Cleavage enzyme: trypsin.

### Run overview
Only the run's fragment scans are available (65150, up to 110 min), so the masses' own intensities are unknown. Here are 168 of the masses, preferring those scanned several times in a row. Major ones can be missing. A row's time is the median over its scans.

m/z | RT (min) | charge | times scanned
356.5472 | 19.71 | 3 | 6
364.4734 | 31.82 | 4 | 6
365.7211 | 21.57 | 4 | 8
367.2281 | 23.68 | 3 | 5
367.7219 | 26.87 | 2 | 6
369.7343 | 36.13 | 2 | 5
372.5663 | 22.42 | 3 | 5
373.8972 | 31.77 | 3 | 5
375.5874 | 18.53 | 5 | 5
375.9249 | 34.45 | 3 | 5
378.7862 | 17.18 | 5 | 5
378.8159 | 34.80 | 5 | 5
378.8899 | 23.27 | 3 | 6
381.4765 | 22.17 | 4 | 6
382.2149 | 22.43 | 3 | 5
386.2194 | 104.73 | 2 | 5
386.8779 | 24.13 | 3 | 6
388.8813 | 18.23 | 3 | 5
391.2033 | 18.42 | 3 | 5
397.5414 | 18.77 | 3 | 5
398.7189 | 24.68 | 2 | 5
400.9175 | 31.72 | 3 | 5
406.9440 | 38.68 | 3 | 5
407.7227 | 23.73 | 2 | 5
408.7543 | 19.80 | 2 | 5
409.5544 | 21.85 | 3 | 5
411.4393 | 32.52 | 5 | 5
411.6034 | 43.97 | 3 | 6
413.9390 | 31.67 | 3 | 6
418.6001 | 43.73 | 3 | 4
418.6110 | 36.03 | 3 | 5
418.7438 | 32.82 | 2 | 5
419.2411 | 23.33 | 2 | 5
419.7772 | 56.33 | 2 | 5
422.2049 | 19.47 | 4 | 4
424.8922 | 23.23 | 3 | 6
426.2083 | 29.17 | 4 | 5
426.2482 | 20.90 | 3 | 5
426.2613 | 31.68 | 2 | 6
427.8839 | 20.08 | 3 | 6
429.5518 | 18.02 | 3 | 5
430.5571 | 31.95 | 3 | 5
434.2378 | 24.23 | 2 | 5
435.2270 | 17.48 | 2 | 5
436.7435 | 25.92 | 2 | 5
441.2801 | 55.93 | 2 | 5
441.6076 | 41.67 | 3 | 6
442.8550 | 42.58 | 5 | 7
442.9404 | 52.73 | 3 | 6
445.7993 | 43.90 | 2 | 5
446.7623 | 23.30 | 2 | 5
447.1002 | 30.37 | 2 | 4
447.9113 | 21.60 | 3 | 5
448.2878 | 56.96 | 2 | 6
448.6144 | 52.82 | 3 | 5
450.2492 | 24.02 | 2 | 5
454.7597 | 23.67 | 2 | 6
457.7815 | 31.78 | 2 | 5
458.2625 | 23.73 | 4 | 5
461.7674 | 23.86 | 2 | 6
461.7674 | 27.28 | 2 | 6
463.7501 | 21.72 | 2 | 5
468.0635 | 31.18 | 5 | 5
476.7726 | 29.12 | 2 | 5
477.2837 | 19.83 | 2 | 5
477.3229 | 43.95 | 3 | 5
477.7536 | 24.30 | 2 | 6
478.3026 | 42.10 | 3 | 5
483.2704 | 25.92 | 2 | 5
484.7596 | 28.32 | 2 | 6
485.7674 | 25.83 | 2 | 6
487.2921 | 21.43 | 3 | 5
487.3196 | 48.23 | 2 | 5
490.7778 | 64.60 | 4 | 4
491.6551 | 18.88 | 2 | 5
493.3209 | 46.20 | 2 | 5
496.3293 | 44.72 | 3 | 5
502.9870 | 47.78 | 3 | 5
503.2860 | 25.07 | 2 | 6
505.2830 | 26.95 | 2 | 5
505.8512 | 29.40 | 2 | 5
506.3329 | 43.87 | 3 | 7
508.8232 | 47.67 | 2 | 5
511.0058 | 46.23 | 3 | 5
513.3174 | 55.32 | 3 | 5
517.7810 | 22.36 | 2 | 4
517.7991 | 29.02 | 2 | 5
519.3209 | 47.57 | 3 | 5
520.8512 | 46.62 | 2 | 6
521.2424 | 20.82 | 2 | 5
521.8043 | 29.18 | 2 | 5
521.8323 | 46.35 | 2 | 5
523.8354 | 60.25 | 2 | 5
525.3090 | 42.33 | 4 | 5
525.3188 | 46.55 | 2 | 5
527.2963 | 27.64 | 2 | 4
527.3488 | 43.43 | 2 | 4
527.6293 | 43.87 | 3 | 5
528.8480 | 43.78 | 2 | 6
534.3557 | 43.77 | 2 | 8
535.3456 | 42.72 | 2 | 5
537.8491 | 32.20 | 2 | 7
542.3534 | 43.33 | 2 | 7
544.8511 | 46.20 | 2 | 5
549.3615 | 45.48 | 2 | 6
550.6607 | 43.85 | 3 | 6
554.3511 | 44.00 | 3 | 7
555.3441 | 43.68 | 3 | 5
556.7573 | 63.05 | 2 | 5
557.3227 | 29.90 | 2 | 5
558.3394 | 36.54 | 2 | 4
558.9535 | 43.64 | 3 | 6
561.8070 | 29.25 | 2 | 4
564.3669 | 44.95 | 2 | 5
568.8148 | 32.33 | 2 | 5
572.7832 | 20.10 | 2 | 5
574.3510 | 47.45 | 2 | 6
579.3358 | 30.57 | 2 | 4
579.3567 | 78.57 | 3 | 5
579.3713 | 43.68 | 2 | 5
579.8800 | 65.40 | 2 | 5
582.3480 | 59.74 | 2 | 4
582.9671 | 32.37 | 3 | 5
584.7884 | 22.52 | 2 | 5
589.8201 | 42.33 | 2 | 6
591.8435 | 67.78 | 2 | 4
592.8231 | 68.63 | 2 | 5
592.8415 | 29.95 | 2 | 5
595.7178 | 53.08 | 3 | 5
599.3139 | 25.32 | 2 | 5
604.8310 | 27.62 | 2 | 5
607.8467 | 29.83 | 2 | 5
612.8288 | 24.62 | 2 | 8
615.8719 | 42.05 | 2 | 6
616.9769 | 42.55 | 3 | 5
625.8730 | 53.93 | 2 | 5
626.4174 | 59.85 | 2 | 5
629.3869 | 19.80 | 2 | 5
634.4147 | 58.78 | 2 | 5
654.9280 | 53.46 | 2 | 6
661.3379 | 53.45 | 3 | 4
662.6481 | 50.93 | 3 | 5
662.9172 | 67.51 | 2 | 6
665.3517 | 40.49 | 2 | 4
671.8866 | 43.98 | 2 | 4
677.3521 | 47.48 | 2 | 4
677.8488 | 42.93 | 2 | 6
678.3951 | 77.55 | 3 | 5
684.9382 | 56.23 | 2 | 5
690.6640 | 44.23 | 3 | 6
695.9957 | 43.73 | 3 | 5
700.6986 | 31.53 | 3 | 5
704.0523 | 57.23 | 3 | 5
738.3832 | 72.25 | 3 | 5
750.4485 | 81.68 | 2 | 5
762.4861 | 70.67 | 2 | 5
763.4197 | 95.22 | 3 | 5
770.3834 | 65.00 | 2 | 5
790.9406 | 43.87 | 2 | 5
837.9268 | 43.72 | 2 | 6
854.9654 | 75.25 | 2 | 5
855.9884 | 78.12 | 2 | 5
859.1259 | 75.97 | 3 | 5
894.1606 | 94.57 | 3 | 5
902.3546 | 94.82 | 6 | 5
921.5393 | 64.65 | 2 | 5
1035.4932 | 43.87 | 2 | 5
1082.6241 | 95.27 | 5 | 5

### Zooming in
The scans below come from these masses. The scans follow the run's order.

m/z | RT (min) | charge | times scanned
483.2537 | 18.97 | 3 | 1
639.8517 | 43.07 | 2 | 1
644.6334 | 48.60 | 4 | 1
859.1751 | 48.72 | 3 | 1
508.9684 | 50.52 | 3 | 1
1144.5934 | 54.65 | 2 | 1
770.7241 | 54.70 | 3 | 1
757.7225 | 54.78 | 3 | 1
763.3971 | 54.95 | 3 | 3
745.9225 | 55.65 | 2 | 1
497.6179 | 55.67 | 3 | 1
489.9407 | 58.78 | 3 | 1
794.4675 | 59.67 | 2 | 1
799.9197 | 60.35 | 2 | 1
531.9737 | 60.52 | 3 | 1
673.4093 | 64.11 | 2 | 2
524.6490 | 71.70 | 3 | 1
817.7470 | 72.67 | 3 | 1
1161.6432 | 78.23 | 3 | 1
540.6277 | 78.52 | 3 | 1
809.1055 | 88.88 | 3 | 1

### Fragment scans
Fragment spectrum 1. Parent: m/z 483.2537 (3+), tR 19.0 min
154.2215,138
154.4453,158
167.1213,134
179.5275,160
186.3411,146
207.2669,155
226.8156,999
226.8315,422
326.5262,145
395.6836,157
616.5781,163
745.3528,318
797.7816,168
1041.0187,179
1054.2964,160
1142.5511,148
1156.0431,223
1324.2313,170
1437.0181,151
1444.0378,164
Sequence: no peptide assigned

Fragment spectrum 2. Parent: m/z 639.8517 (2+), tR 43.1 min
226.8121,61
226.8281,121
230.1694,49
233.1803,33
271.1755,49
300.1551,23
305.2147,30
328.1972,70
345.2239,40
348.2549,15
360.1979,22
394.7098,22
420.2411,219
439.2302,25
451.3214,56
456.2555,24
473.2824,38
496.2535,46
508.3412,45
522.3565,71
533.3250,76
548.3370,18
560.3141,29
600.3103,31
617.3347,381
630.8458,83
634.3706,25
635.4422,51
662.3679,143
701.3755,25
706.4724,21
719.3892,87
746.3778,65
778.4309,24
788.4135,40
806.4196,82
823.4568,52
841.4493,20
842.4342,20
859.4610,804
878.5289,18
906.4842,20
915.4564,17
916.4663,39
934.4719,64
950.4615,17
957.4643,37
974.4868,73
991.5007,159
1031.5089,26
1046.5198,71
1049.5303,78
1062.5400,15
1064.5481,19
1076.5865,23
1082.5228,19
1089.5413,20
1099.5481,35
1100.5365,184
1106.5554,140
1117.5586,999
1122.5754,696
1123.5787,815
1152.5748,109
Sequence: (tmtpro)-DLEGSQGLR
Estimated confidence: 0.99
Fragment annotation: 345.2239 (y3); 473.2824 (y4); 560.3141 (y5); 617.3347 (y6); 746.3778 (y7); 859.4610 (y8); 420.2411 (b1); 533.3250 (b2); 662.3679 (b3); 719.3892 (b4); 806.4196 (b5); 934.4719 (b6); 991.5007 (b7); 271.1755 (y2-NH3); 328.1972 (y3-NH3); 456.2555 (y4-NH3); 600.3103 (y6-NH3); 841.4493 (y8-H2O); 842.4342 (y8-NH3); 701.3755 (b4-H2O); 788.4135 (b5-H2O); 916.4663 (b6-H2O); 634.3706 (a3); 778.4309 (a5); 906.4842 (a6); 630.8458 (parent-H2O^2+); 300.1551 (int. LEG); 305.2147 (tag ion)

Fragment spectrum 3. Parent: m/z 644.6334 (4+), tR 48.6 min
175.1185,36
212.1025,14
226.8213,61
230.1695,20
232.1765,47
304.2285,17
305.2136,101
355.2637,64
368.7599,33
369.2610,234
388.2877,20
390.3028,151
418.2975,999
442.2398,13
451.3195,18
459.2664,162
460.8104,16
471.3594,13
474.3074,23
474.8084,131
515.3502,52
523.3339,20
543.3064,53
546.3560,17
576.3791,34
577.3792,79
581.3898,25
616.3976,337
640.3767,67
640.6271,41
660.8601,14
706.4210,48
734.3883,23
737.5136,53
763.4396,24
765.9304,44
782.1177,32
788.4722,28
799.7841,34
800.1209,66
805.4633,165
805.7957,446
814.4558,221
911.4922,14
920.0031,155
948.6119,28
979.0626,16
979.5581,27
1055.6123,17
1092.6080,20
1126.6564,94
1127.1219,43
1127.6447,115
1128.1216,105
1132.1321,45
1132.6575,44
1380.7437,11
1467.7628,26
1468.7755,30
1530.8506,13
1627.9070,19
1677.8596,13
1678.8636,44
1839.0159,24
Sequence: (tmtpro)-K(tmtpro)PNPPIK(tmtpro)NEADNGLR
Estimated confidence: 0.99
Fragment annotation: 175.1185 (y1); 459.2664 (y4); 660.8601 (y9^2+); 1530.8506 (y11); 765.9304 (y11^2+); 1627.9070 (y12); 814.4558 (y12^2+); 543.3064 (y12^3+); 1839.0159 (y14); 920.0031 (y14^2+); 737.5136 (b1); 369.2610 (b1^2+); 948.6119 (b3); 474.8084 (b3^2+); 523.3339 (b4^2+); 706.4210 (b11^3+); 763.4396 (b13^3+); 442.2398 (y4-NH3); 911.4922 (y14-NH3^2+); 640.3767 (parent-NH3^4+); 305.2136 (tag ion); 640.6271 (parent-NH3^4+ isotope)

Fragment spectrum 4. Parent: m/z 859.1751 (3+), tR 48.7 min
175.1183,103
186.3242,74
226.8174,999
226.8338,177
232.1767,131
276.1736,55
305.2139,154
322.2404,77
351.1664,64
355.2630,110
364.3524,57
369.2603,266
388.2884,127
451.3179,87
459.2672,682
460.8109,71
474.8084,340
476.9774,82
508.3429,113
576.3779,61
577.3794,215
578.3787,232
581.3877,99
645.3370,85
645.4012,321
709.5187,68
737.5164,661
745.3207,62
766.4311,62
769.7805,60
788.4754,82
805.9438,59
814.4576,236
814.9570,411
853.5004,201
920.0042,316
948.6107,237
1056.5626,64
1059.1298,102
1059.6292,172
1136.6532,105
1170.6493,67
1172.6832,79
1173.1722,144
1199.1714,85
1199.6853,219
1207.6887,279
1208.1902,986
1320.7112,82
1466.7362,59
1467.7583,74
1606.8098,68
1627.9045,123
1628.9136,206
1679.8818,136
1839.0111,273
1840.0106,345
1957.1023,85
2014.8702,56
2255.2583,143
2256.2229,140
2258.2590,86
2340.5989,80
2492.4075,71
Same neutral mass as scan 3, at another charge and at about the same time. Shared peaks include scan 3's b3, b3^2+, y1, y4, y12, y12^2+, y14 and y14^2+.
Sequence: (tmtpro)-K(tmtpro)PNPPIK(tmtpro)NEADNGLR
Estimated confidence: 0.90
Fragment annotation: 175.1183 (y1); 459.2672 (y4); 645.3370 (y6); 1320.7112 (y9); 1627.9045 (y12); 814.4576 (y12^2+); 1839.0111 (y14); 920.0042 (y14^2+); 737.5164 (b1); 369.2603 (b1^2+); 948.6107 (b3); 474.8084 (b3^2+); 1059.1298 (b11^2+); 805.9438 (y12-NH3^2+); 709.5187 (a1); 853.5004 (parent-NH3^3+); 305.2139 (tag ion); 814.9570 (y12^2+ isotope); 1059.6292 (b11^2+ isotope); 1628.9136 (y12 isotope); 1840.0106 (y14 isotope)

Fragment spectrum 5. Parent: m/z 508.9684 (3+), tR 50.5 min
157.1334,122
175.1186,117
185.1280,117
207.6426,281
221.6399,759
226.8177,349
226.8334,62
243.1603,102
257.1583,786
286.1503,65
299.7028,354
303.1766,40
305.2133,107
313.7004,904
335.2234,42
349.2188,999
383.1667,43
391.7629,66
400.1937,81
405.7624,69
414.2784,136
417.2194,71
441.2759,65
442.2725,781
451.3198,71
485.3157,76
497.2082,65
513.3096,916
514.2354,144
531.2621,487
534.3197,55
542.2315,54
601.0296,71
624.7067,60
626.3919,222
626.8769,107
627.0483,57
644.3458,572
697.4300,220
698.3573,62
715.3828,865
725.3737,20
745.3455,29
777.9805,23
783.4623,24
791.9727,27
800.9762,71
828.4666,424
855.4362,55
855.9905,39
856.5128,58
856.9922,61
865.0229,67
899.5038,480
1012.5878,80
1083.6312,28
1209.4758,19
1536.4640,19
Sequence: (tmtpro)-HALALAINNQR
Estimated confidence: 0.99
Fragment annotation: 175.1186 (y1); 303.1766 (y2); 417.2194 (y3); 531.2621 (y4); 644.3458 (y5); 715.3828 (y6); 828.4666 (y7); 899.5038 (y8); 1012.5878 (y9); 1083.6312 (y10); 442.2725 (b1); 221.6399 (b1^2+); 513.3096 (b2); 257.1583 (b2^2+); 626.3919 (b3); 313.7004 (b3^2+); 697.4300 (b4); 349.2188 (b4^2+); 405.7624 (b5^2+); 441.2759 (b6^2+); 286.1503 (y2-NH3); 400.1937 (y3-NH3); 514.2354 (y4-NH3); 698.3573 (y6-NH3); 414.2784 (a1); 485.3157 (a2); 157.1334 (int. AL-CO); 185.1280 (int. AL); 305.2133 (tag ion)

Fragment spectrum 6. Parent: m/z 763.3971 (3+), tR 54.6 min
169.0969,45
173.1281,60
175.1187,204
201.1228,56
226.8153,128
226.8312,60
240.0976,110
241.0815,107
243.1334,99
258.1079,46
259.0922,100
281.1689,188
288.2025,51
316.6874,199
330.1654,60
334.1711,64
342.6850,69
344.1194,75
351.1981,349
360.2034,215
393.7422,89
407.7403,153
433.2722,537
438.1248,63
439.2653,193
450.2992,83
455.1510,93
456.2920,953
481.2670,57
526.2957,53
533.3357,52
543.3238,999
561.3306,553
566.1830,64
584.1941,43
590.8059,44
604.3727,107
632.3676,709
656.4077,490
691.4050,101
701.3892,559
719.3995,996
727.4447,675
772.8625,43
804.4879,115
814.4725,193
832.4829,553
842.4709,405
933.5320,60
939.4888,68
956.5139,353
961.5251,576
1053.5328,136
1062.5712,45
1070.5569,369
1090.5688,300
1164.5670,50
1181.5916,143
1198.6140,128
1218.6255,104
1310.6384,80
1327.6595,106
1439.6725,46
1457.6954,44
Sequence: (tmtpro)-QQASLEEQNNDALSPAIR
Estimated confidence: 0.99
Fragment annotation: 175.1187 (y1); 288.2025 (y2); 456.2920 (y4); 543.3238 (y5); 656.4077 (y6); 727.4447 (y7); 842.4709 (y8); 956.5139 (y9); 1070.5569 (y10); 1198.6140 (y11); 1327.6595 (y12); 433.2722 (b1); 561.3306 (b2); 632.3676 (b3); 719.3995 (b4); 832.4829 (b5); 961.5251 (b6); 1090.5688 (b7); 1218.6255 (b8); 439.2653 (y4-NH3); 526.2957 (y5-NH3); 939.4888 (y9-NH3); 1053.5328 (y10-NH3); 1181.5916 (y11-NH3); 590.8059 (y11-H2O^2+); 1310.6384 (y12-NH3); 1439.6725 (y13-NH3); 701.3892 (b4-H2O); 814.4725 (b5-H2O); 533.3357 (a2); 604.3727 (a3); 691.4050 (a4); 804.4879 (a5); 933.5320 (a6); 1062.5712 (a7); 169.0969 (int. PA); 173.1281 (int. SL-CO); 201.1228 (int. SL); 240.0976 (int. EQ-H2O); 241.0815 (int. EE-H2O); 243.1334 (int. LE); 258.1079 (int. EQ); 259.0922 (int. EE); 330.1654 (int. SLE); 344.1194 (int. NND)

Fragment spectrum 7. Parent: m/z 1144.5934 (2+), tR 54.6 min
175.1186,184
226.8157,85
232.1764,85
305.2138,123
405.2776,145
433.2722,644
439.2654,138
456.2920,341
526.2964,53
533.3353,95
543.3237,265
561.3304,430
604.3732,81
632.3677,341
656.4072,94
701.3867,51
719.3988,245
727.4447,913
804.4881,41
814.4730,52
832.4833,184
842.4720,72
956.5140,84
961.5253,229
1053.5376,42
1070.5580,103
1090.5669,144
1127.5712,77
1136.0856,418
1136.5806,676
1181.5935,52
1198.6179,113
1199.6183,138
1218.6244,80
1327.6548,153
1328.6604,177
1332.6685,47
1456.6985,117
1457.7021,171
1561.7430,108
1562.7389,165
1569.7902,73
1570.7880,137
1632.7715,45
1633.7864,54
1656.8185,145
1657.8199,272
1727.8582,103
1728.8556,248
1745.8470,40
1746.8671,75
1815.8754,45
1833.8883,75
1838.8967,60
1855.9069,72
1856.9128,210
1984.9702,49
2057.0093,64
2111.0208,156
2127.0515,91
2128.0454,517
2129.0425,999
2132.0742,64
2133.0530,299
Same neutral mass as scan 6, at another charge and at about the same time. Shared peaks include scan 6's y5, y6, y7, y8, y9, y10, y11 and y12.
Sequence: (tmtpro)-QQASLEEQNNDALSPAIR
Estimated confidence: 0.99
Fragment annotation: 175.1186 (y1); 456.2920 (y4); 543.3237 (y5); 656.4072 (y6); 727.4447 (y7); 842.4720 (y8); 956.5140 (y9); 1070.5580 (y10); 1198.6179 (y11); 1327.6548 (y12); 1456.6985 (y13); 1569.7902 (y14); 1656.8185 (y15); 1727.8582 (y16); 1855.9069 (y17); 433.2722 (b1); 561.3304 (b2); 632.3677 (b3); 719.3988 (b4); 832.4833 (b5); 961.5253 (b6); 1090.5669 (b7); 1218.6244 (b8); 1332.6685 (b9); 1561.7430 (b11); 1632.7715 (b12); 1745.8470 (b13); 439.2654 (y4-NH3); 526.2964 (y5-NH3); 1053.5376 (y10-NH3); 1181.5935 (y11-NH3); 1838.8967 (y17-NH3); 701.3867 (b4-H2O); 814.4730 (b5-H2O); 1815.8754 (b14-NH3); 405.2776 (a1); 533.3353 (a2); 604.3732 (a3); 804.4881 (a5); 1136.0856 (parent-NH3^2+); 305.2138 (tag ion); 1136.5806 (parent-NH3^2+ isotope); 1199.6183 (y11 isotope); 1328.6604 (y12 isotope); 1457.7021 (y13 isotope); 1562.7389 (b11 isotope); 1570.7880 (y14 isotope); 1633.7864 (b12 isotope); 1657.8199 (y15 isotope)

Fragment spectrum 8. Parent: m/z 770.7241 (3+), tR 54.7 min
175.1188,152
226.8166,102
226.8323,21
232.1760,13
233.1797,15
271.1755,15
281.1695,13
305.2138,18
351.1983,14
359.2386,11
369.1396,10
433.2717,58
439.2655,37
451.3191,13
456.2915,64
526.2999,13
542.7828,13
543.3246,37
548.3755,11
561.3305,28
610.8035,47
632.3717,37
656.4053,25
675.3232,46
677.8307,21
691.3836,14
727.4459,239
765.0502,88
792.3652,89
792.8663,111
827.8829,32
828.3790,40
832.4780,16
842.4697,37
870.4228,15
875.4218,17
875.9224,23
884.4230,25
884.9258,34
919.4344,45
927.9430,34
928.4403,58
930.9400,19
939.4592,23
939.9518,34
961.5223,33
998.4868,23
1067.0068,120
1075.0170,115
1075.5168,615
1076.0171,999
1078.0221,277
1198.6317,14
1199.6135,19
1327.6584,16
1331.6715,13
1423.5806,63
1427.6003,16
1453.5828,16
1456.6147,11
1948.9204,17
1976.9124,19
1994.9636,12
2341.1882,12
Compared with scan 7, this peptide measures about 21.98 Da heavier. Shared peaks include scan 7's b5, b6, y1, y4, y5, y6, y7 and y8.
Sequence: (tmtpro)-QQASLEEQNNDALSPAIR and a sodium ion in place of a proton (+21.982 Da), position not fixed by the fragments
Estimated confidence: 0.90
Fragment annotation: 175.1188 (y1); 359.2386 (y3); 456.2915 (y4); 543.3246 (y5); 656.4053 (y6); 727.4459 (y7); 842.4697 (y8); 675.3232 (y12^2+); 875.4218 (y16^2+); 939.4592 (y17^2+); 433.2717 (b1); 561.3305 (b2); 632.3717 (b3); 832.4780 (b5); 961.5223 (b6); 271.1755 (y2-NH3); 439.2655 (y4-NH3); 526.2999 (y5-NH3); 930.9400 (y17-NH3^2+); 765.0502 (parent-NH3^3+); 305.2138 (tag ion); 875.9224 (y16^2+ isotope)

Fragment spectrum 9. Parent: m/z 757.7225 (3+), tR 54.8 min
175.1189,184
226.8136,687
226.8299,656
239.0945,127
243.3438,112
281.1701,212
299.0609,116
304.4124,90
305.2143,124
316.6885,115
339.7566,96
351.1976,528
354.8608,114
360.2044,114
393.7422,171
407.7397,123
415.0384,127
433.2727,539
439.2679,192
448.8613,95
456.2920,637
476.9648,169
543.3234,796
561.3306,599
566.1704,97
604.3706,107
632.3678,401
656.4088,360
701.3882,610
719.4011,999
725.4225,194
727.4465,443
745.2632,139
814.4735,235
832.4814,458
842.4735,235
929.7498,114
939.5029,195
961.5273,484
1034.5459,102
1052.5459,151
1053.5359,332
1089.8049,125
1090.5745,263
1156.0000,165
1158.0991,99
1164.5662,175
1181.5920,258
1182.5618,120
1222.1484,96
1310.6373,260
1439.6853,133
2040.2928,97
Relative to scan 6, the neutral mass is about 17.02 Da lighter. The peaks in common include that scan's b6, b7, y1, y4, y5, y6, y7 and y8. Moved by the same mass: that scan's y10 to 1053.5359, y11 to 1181.5920, y12 to 1310.6373.
Sequence: (tmtpro)-QQASLEEQNN(-nh3)DALSPAIR
Estimated confidence: 0.55
Close rivals: (tmtpro)-QQASLEEQN(-nh3)NDALSPAIR (0.15)
Fragment annotation under the best match: 175.1189 (y1); 456.2920 (y4); 543.3234 (y5); 656.4088 (y6); 727.4465 (y7); 842.4735 (y8); 1053.5359 (y10); 1181.5920 (y11); 1310.6373 (y12); 1439.6853 (y13); 433.2727 (b1); 561.3306 (b2); 632.3678 (b3); 719.4011 (b4); 832.4814 (b5); 961.5273 (b6); 1090.5745 (b7); 439.2679 (y4-NH3); 1164.5662 (y11-NH3); 701.3882 (b4-H2O); 814.4735 (b5-H2O); 604.3706 (a3); 305.2143 (tag ion)

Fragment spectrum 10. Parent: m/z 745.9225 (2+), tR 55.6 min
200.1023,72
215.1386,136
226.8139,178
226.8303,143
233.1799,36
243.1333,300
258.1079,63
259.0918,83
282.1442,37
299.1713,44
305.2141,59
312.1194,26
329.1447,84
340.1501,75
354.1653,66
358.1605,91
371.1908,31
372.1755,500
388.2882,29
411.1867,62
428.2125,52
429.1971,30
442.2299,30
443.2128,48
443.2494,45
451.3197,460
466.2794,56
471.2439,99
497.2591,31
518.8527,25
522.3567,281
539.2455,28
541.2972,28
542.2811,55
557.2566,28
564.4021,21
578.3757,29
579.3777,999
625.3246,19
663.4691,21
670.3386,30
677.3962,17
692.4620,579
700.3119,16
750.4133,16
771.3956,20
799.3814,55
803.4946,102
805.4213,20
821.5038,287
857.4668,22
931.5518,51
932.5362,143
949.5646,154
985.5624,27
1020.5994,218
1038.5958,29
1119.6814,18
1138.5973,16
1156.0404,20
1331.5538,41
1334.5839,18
Sequence: LEEVAQELGAK(tmtpro)
Estimated confidence: 0.99
Fragment annotation: 451.3197 (y1); 522.3567 (y2); 579.3777 (y3); 692.4620 (y4); 821.5038 (y5); 949.5646 (y6); 1020.5994 (y7); 243.1333 (b2); 372.1755 (b3); 471.2439 (b4); 542.2811 (b5); 670.3386 (b6); 799.3814 (b7); 803.4946 (y5-H2O); 931.5518 (y6-H2O); 932.5362 (y6-NH3); 466.2794 (y6-H2O^2+); 354.1653 (b3-H2O); 215.1386 (a2); 443.2494 (a4); 200.1023 (int. AQ); 258.1079 (int. QE); 259.0918 (int. EE); 299.1713 (int. VAQ); 329.1447 (int. AQE); 340.1501 (int. EEV-H2O); 358.1605 (int. EEV); 371.1908 (int. QEL); 428.2125 (int. EVAQ); 429.1971 (int. EEVA); 442.2299 (int. AQEL); 305.2141 (tag ion)

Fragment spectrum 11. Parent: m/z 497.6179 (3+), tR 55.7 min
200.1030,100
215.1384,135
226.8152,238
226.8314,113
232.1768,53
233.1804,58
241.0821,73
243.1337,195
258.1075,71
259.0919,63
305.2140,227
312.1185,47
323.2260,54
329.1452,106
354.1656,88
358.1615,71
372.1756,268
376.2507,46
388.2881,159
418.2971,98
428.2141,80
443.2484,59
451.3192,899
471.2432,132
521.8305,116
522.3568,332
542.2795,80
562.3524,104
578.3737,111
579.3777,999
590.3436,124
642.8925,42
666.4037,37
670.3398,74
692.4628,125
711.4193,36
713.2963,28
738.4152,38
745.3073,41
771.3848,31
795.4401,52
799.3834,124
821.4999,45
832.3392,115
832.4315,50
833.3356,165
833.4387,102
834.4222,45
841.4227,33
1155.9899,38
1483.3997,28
The same neutral mass as scan 10, at another charge and at about the same time. Recurring here: scan 10's b5, b6, b7, y1, y2, y3, y4 and y5.
Sequence: LEEVAQELGAK(tmtpro)
Estimated confidence: 0.99
Fragment annotation: 451.3192 (y1); 522.3568 (y2); 579.3777 (y3); 692.4628 (y4); 821.4999 (y5); 243.1337 (b2); 372.1756 (b3); 471.2432 (b4); 542.2795 (b5); 670.3398 (b6); 799.3834 (b7); 562.3524 (y3-NH3); 354.1656 (b3-H2O); 215.1384 (a2); 443.2484 (a4); 771.3848 (a7); 200.1030 (int. AQ); 241.0821 (int. EE-H2O); 258.1075 (int. QE); 259.0919 (int. EE); 329.1452 (int. AQE); 358.1615 (int. EEV); 428.2141 (int. EVAQ); 305.2140 (tag ion)

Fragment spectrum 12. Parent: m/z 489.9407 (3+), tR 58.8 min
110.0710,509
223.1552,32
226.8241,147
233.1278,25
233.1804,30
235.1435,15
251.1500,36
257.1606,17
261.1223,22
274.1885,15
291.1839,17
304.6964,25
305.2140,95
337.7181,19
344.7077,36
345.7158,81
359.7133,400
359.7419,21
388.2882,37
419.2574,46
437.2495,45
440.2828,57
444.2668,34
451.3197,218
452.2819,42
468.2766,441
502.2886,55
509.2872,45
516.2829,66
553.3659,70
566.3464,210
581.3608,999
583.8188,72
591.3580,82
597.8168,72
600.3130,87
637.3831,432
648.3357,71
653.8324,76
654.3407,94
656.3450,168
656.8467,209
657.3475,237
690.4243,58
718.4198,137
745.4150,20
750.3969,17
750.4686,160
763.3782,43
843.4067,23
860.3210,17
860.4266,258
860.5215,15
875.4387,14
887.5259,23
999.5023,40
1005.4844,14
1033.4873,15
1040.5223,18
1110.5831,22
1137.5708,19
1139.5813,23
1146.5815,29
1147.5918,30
Sequence: (tmtpro)-FRPYYYVR
Estimated confidence: 0.90
Fragment annotation: 274.1885 (y2); 437.2495 (y3); 600.3130 (y4); 763.3782 (y5); 860.4266 (y6); 452.2819 (b1); 304.6964 (b2^2+); 516.2829 (b5^2+); 597.8168 (b6^2+); 257.1606 (y2-NH3); 843.4067 (y6-NH3); 999.5023 (y7-NH3); 591.3580 (b2-NH3); 344.7077 (b3-NH3^2+); 305.2140 (tag ion)
Likely co-fragmented peptide: (tmtpro)-YLHLADK(tmtpro) [z=3] - 451.3197 (y1); 566.3464 (y2); 581.3608 (b2); 637.3831 (y3); 718.4198 (b3); 750.4686 (y4); 887.5259 (y5)

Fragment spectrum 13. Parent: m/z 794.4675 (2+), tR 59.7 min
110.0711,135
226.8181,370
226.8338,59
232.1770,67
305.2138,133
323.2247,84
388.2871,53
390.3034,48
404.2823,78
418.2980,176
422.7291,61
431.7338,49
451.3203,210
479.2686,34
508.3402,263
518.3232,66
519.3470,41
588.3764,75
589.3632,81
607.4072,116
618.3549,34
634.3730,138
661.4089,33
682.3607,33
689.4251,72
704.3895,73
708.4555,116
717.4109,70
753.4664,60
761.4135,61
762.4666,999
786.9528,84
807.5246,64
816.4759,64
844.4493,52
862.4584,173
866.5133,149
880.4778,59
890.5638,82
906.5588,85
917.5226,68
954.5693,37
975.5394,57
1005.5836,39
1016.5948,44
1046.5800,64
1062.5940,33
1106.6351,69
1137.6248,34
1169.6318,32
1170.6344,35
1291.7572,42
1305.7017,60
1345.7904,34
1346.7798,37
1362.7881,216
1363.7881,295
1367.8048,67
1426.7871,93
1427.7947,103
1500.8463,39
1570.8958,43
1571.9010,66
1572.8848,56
Sequence: (tmtpro)-LTDM(ox)VTVGK(tmtpro)
Estimated confidence: 0.99
Fragment annotation: 451.3203 (y1); 508.3402 (y2); 607.4072 (y3); 708.4555 (y4); 807.5246 (y5); 954.5693 (y6); 1170.6344 (y8); 418.2980 (b1); 519.3470 (b2); 634.3730 (b3); 880.4778 (b5); 1137.6248 (b8); 890.5638 (y6-CH4SO); 1005.5836 (y7-CH4SO); 1106.6351 (y8-CH4SO); 717.4109 (b4-CH4SO); 816.4759 (b5-CH4SO); 862.4584 (b5-H2O); 917.5226 (b6-CH4SO); 1016.5948 (b7-CH4SO); 390.3034 (a1); 762.4666 (parent-CH4SO^2+); 305.2138 (tag ion)

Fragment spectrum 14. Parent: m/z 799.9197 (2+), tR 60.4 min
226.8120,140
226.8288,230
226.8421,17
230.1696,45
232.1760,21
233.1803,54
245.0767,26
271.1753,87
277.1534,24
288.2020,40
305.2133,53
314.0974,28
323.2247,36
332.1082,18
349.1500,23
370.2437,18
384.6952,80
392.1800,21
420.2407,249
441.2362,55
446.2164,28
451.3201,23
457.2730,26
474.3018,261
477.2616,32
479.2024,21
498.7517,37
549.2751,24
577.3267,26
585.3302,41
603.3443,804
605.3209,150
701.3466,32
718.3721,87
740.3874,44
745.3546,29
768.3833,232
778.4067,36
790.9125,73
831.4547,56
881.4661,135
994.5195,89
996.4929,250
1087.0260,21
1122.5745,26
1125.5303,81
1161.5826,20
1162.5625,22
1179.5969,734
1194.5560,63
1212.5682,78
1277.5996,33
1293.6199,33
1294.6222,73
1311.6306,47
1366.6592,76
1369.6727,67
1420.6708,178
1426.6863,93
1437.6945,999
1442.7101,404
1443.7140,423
Sequence: (tmtpro)-DGQYIDESVLR
Estimated confidence: 0.99
Fragment annotation: 288.2020 (y2); 474.3018 (y4); 603.3443 (y5); 718.3721 (y6); 831.4547 (y7); 994.5195 (y8); 1122.5745 (y9); 1179.5969 (y10); 420.2407 (b1); 477.2616 (b2); 605.3209 (b3); 768.3833 (b4); 881.4661 (b5); 996.4929 (b6); 1125.5303 (b7); 1212.5682 (b8); 1311.6306 (b9); 271.1753 (y2-NH3); 370.2437 (y3-NH3); 457.2730 (y4-NH3); 585.3302 (y5-H2O); 701.3466 (y6-NH3); 1161.5826 (y10-H2O); 1162.5625 (y10-NH3); 1194.5560 (b8-H2O); 1293.6199 (b9-H2O); 577.3267 (a3); 740.3874 (a4); 790.9125 (parent-H2O^2+); 245.0767 (int. DE); 277.1534 (int. YI); 314.0974 (int. DES-H2O); 332.1082 (int. DES); 349.1500 (int. GQY); 392.1800 (int. YID); 305.2133 (tag ion)

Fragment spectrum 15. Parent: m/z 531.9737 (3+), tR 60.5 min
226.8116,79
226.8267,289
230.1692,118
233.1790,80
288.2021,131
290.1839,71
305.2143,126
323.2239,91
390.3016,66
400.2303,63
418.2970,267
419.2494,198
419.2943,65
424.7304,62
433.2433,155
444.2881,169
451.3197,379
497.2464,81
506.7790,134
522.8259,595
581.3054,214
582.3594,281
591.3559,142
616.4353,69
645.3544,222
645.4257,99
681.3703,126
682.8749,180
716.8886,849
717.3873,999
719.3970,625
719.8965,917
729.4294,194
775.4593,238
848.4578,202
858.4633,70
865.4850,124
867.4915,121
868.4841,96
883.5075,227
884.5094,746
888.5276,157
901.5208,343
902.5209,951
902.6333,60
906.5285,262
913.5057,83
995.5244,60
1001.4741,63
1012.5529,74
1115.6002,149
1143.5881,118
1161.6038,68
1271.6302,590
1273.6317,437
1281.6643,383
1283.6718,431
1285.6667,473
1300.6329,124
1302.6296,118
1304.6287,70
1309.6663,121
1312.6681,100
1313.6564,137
Sequence: (tmtpro)-RFQEFMK(tmtpro)
Estimated confidence: 0.90
Fragment annotation: 451.3197 (y1); 582.3594 (y2); 729.4294 (y3); 858.4633 (y4); 865.4850 (b4); 433.2433 (b4^2+); 1012.5529 (b5); 506.7790 (b5^2+); 1143.5881 (b6); 591.3559 (b2-NH3); 848.4578 (b4-NH3); 424.7304 (b4-NH3^2+); 995.5244 (b5-NH3); 1115.6002 (a6); 305.2143 (tag ion)

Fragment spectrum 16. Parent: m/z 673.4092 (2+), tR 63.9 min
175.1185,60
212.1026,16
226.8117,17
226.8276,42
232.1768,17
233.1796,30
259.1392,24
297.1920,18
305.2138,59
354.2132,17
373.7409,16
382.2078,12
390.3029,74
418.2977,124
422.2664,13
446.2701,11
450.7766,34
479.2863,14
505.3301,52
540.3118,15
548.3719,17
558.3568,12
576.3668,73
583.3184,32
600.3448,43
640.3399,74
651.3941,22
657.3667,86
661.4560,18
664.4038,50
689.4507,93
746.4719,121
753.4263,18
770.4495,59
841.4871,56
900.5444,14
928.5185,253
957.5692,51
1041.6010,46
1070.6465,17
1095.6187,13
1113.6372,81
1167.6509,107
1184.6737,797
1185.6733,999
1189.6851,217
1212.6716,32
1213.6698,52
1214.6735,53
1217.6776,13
Sequence: (tmtpro)-LSALGPGGLTR
Estimated confidence: 0.50
Close rivals: (tmtpro)-ISALGPGGLTR (0.50)
Fragment annotation under the best match: 175.1185 (y1); 446.2701 (y4); 600.3448 (y6); 657.3667 (y7); 770.4495 (y8); 841.4871 (y9); 928.5185 (y10); 418.2977 (b1); 505.3301 (b2); 576.3668 (b3); 689.4507 (b4); 746.4719 (b5); 900.5444 (b7); 957.5692 (b8); 1070.6465 (b9); 259.1392 (y2-NH3); 583.3184 (y6-NH3); 640.3399 (y7-NH3); 753.4263 (y8-NH3); 558.3568 (b3-H2O); 390.3029 (a1); 548.3719 (a3); 661.4560 (a4); 664.4038 (parent-H2O^2+); 212.1026 (int. GPG); 305.2138 (tag ion)

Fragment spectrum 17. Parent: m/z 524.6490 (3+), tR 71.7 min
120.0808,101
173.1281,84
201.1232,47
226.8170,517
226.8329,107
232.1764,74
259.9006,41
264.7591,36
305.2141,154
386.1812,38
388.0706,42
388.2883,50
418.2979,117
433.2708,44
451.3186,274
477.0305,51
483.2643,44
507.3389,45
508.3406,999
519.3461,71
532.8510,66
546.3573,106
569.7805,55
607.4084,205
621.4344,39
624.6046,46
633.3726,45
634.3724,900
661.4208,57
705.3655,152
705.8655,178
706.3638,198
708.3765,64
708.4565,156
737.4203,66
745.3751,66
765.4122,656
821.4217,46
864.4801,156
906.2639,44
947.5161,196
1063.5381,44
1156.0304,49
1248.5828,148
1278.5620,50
Compared with scan 13, the neutral mass is about 16.00 Da lighter. Shared peaks include that scan's b1, b2, b3, y1, y2, y3 and y4. Moved by the same mass: scan 13's b5 to 864.4801.
Sequence: (tmtpro)-LTDMVTVGK(tmtpro)
Estimated confidence: 0.99
Fragment annotation: 451.3186 (y1); 508.3406 (y2); 607.4084 (y3); 708.4565 (y4); 418.2979 (b1); 519.3461 (b2); 634.3724 (b3); 765.4122 (b4); 864.4801 (b5); 947.5161 (b6-H2O); 737.4203 (a4); 173.1281 (int. VT-CO); 201.1232 (int. VT); 305.2141 (tag ion)

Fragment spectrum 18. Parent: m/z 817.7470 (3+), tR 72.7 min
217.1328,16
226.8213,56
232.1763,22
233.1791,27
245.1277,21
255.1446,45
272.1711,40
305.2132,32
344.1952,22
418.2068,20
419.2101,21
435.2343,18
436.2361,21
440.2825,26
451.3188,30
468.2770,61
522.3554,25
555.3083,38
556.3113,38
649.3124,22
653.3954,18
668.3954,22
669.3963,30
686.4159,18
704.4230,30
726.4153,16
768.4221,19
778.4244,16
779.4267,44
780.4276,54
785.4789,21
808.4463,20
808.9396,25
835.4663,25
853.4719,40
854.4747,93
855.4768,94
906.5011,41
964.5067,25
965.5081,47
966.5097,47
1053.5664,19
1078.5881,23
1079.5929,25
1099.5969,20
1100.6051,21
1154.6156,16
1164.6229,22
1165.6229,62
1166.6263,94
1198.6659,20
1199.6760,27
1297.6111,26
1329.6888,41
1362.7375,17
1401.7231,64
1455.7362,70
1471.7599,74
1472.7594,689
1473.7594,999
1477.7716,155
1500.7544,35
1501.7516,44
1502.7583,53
Sequence: (tmtpro)-QLASMAFTPC(cam)GSQDMAK(tmtpro)
Estimated confidence: 0.90
Fragment annotation: 451.3188 (y1); 522.3554 (y2); 653.3954 (y3); 768.4221 (y4); 1297.6111 (y9); 649.3124 (y9^2+); 704.4230 (b4); 835.4663 (b5); 906.5011 (b6); 1053.5664 (b7); 1154.6156 (b8); 965.5081 (y6-H2O); 686.4159 (b4-H2O); 305.2132 (tag ion); 966.5097 (y6-H2O isotope)

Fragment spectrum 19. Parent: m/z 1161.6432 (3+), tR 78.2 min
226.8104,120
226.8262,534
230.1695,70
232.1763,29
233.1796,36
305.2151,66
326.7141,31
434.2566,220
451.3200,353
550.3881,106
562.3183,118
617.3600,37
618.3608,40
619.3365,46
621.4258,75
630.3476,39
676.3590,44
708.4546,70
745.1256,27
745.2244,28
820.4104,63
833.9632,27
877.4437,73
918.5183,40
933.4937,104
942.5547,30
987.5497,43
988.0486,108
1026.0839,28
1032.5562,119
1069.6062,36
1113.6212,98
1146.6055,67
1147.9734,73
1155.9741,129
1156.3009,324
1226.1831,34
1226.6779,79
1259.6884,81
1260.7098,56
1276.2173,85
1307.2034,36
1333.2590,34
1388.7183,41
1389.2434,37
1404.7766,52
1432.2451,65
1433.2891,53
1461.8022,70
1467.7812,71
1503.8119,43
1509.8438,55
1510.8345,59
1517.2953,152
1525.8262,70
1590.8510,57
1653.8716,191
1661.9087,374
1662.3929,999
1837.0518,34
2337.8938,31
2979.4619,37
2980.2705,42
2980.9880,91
Sequence: (tmtpro)-EQGGGSIVNISSTLGLRPQGPTSAYSAVK(tmtpro)
Estimated confidence: 0.99
Fragment annotation: 451.3200 (y1); 550.3881 (y2); 621.4258 (y3); 708.4546 (y4); 942.5547 (y6); 918.5183 (y15^2+); 1226.1831 (y21^2+); 434.2566 (b1); 562.3183 (b2); 619.3365 (b3); 676.3590 (b4); 820.4104 (b6); 933.4937 (b7); 1032.5562 (b8); 1146.6055 (b9); 1259.6884 (b10); 987.5497 (b17^2+); 1113.6212 (y8-NH3); 1155.9741 (parent-NH3^3+); 305.2151 (tag ion); 1156.3009 (parent-NH3^3+ isotope); 1226.6779 (y21^2+ isotope)

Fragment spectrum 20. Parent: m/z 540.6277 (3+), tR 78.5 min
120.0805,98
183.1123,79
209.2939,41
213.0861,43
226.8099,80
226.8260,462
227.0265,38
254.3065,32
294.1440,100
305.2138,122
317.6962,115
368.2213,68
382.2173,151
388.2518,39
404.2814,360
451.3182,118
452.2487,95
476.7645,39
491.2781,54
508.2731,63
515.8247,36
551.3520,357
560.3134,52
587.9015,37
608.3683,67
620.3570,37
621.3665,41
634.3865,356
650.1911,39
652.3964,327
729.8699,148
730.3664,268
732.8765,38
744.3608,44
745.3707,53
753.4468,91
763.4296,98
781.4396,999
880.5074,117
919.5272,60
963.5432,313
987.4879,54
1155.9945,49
Sequence: unknown

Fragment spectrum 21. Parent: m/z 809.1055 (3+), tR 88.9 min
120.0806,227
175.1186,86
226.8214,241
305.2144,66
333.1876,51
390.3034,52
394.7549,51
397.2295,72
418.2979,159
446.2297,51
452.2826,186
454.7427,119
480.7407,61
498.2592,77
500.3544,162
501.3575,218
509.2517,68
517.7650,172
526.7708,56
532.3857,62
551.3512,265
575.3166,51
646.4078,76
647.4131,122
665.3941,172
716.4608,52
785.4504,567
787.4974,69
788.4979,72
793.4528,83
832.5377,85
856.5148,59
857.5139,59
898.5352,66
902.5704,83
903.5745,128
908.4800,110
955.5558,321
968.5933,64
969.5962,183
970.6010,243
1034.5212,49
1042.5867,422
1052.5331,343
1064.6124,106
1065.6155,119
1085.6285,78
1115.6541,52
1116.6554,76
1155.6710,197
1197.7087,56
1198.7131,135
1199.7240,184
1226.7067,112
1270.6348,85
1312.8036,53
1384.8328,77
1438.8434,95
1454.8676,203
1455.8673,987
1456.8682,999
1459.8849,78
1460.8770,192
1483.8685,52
Sequence: (tmtpro)-FVNQDSGFALSGLPLIESAR
Estimated confidence: 0.99
Fragment annotation: 175.1186 (y1); 333.1876 (y3); 575.3166 (y5); 785.4504 (y7); 898.5352 (y8); 955.5558 (y9); 1042.5867 (y10); 1155.6710 (y11); 1226.7067 (y12); 452.2826 (b1); 551.3512 (b2); 665.3941 (b3); 793.4528 (b4); 908.4800 (b5); 1052.5331 (b7); 1270.6348 (b9); 1034.5212 (b7-H2O); 120.0806 (F immonium); 305.2144 (tag ion)

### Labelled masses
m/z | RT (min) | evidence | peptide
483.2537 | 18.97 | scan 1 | no label
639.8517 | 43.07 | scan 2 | (tmtpro)-DLEGSQGLR
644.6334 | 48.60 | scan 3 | (tmtpro)-K(tmtpro)PNPPIK(tmtpro)NEADNGLR
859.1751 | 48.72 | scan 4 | (tmtpro)-K(tmtpro)PNPPIK(tmtpro)NEADNGLR
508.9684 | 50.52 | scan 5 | (tmtpro)-HALALAINNQR
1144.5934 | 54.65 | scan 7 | (tmtpro)-QQASLEEQNNDALSPAIR
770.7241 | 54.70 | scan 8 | (tmtpro)-QQASLEEQNNDALSPAIR and a sodium ion in place of a proton (+21.982 Da), position not fixed by the fragments
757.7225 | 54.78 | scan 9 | (tmtpro)-QQASLEEQNN(-nh3)DALSPAIR (uncertain)
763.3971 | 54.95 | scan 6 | (tmtpro)-QQASLEEQNNDALSPAIR
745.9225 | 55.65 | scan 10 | LEEVAQELGAK(tmtpro)
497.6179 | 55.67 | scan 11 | LEEVAQELGAK(tmtpro)
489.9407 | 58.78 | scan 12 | (tmtpro)-FRPYYYVR
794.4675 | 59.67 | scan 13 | (tmtpro)-LTDM(ox)VTVGK(tmtpro)
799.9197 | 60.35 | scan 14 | (tmtpro)-DGQYIDESVLR
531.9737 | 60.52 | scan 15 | (tmtpro)-RFQEFMK(tmtpro)
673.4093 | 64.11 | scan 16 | (tmtpro)-LSALGPGGLTR (I or L uncertain)
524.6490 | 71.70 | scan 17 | (tmtpro)-LTDMVTVGK(tmtpro)
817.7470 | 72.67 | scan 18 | (tmtpro)-QLASMAFTPC(cam)GSQDMAK(tmtpro)
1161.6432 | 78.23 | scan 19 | (tmtpro)-EQGGGSIVNISSTLGLRPQGPTSAYSAVK(tmtpro)
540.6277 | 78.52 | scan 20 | no label
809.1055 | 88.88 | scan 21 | (tmtpro)-FVNQDSGFALSGLPLIESAR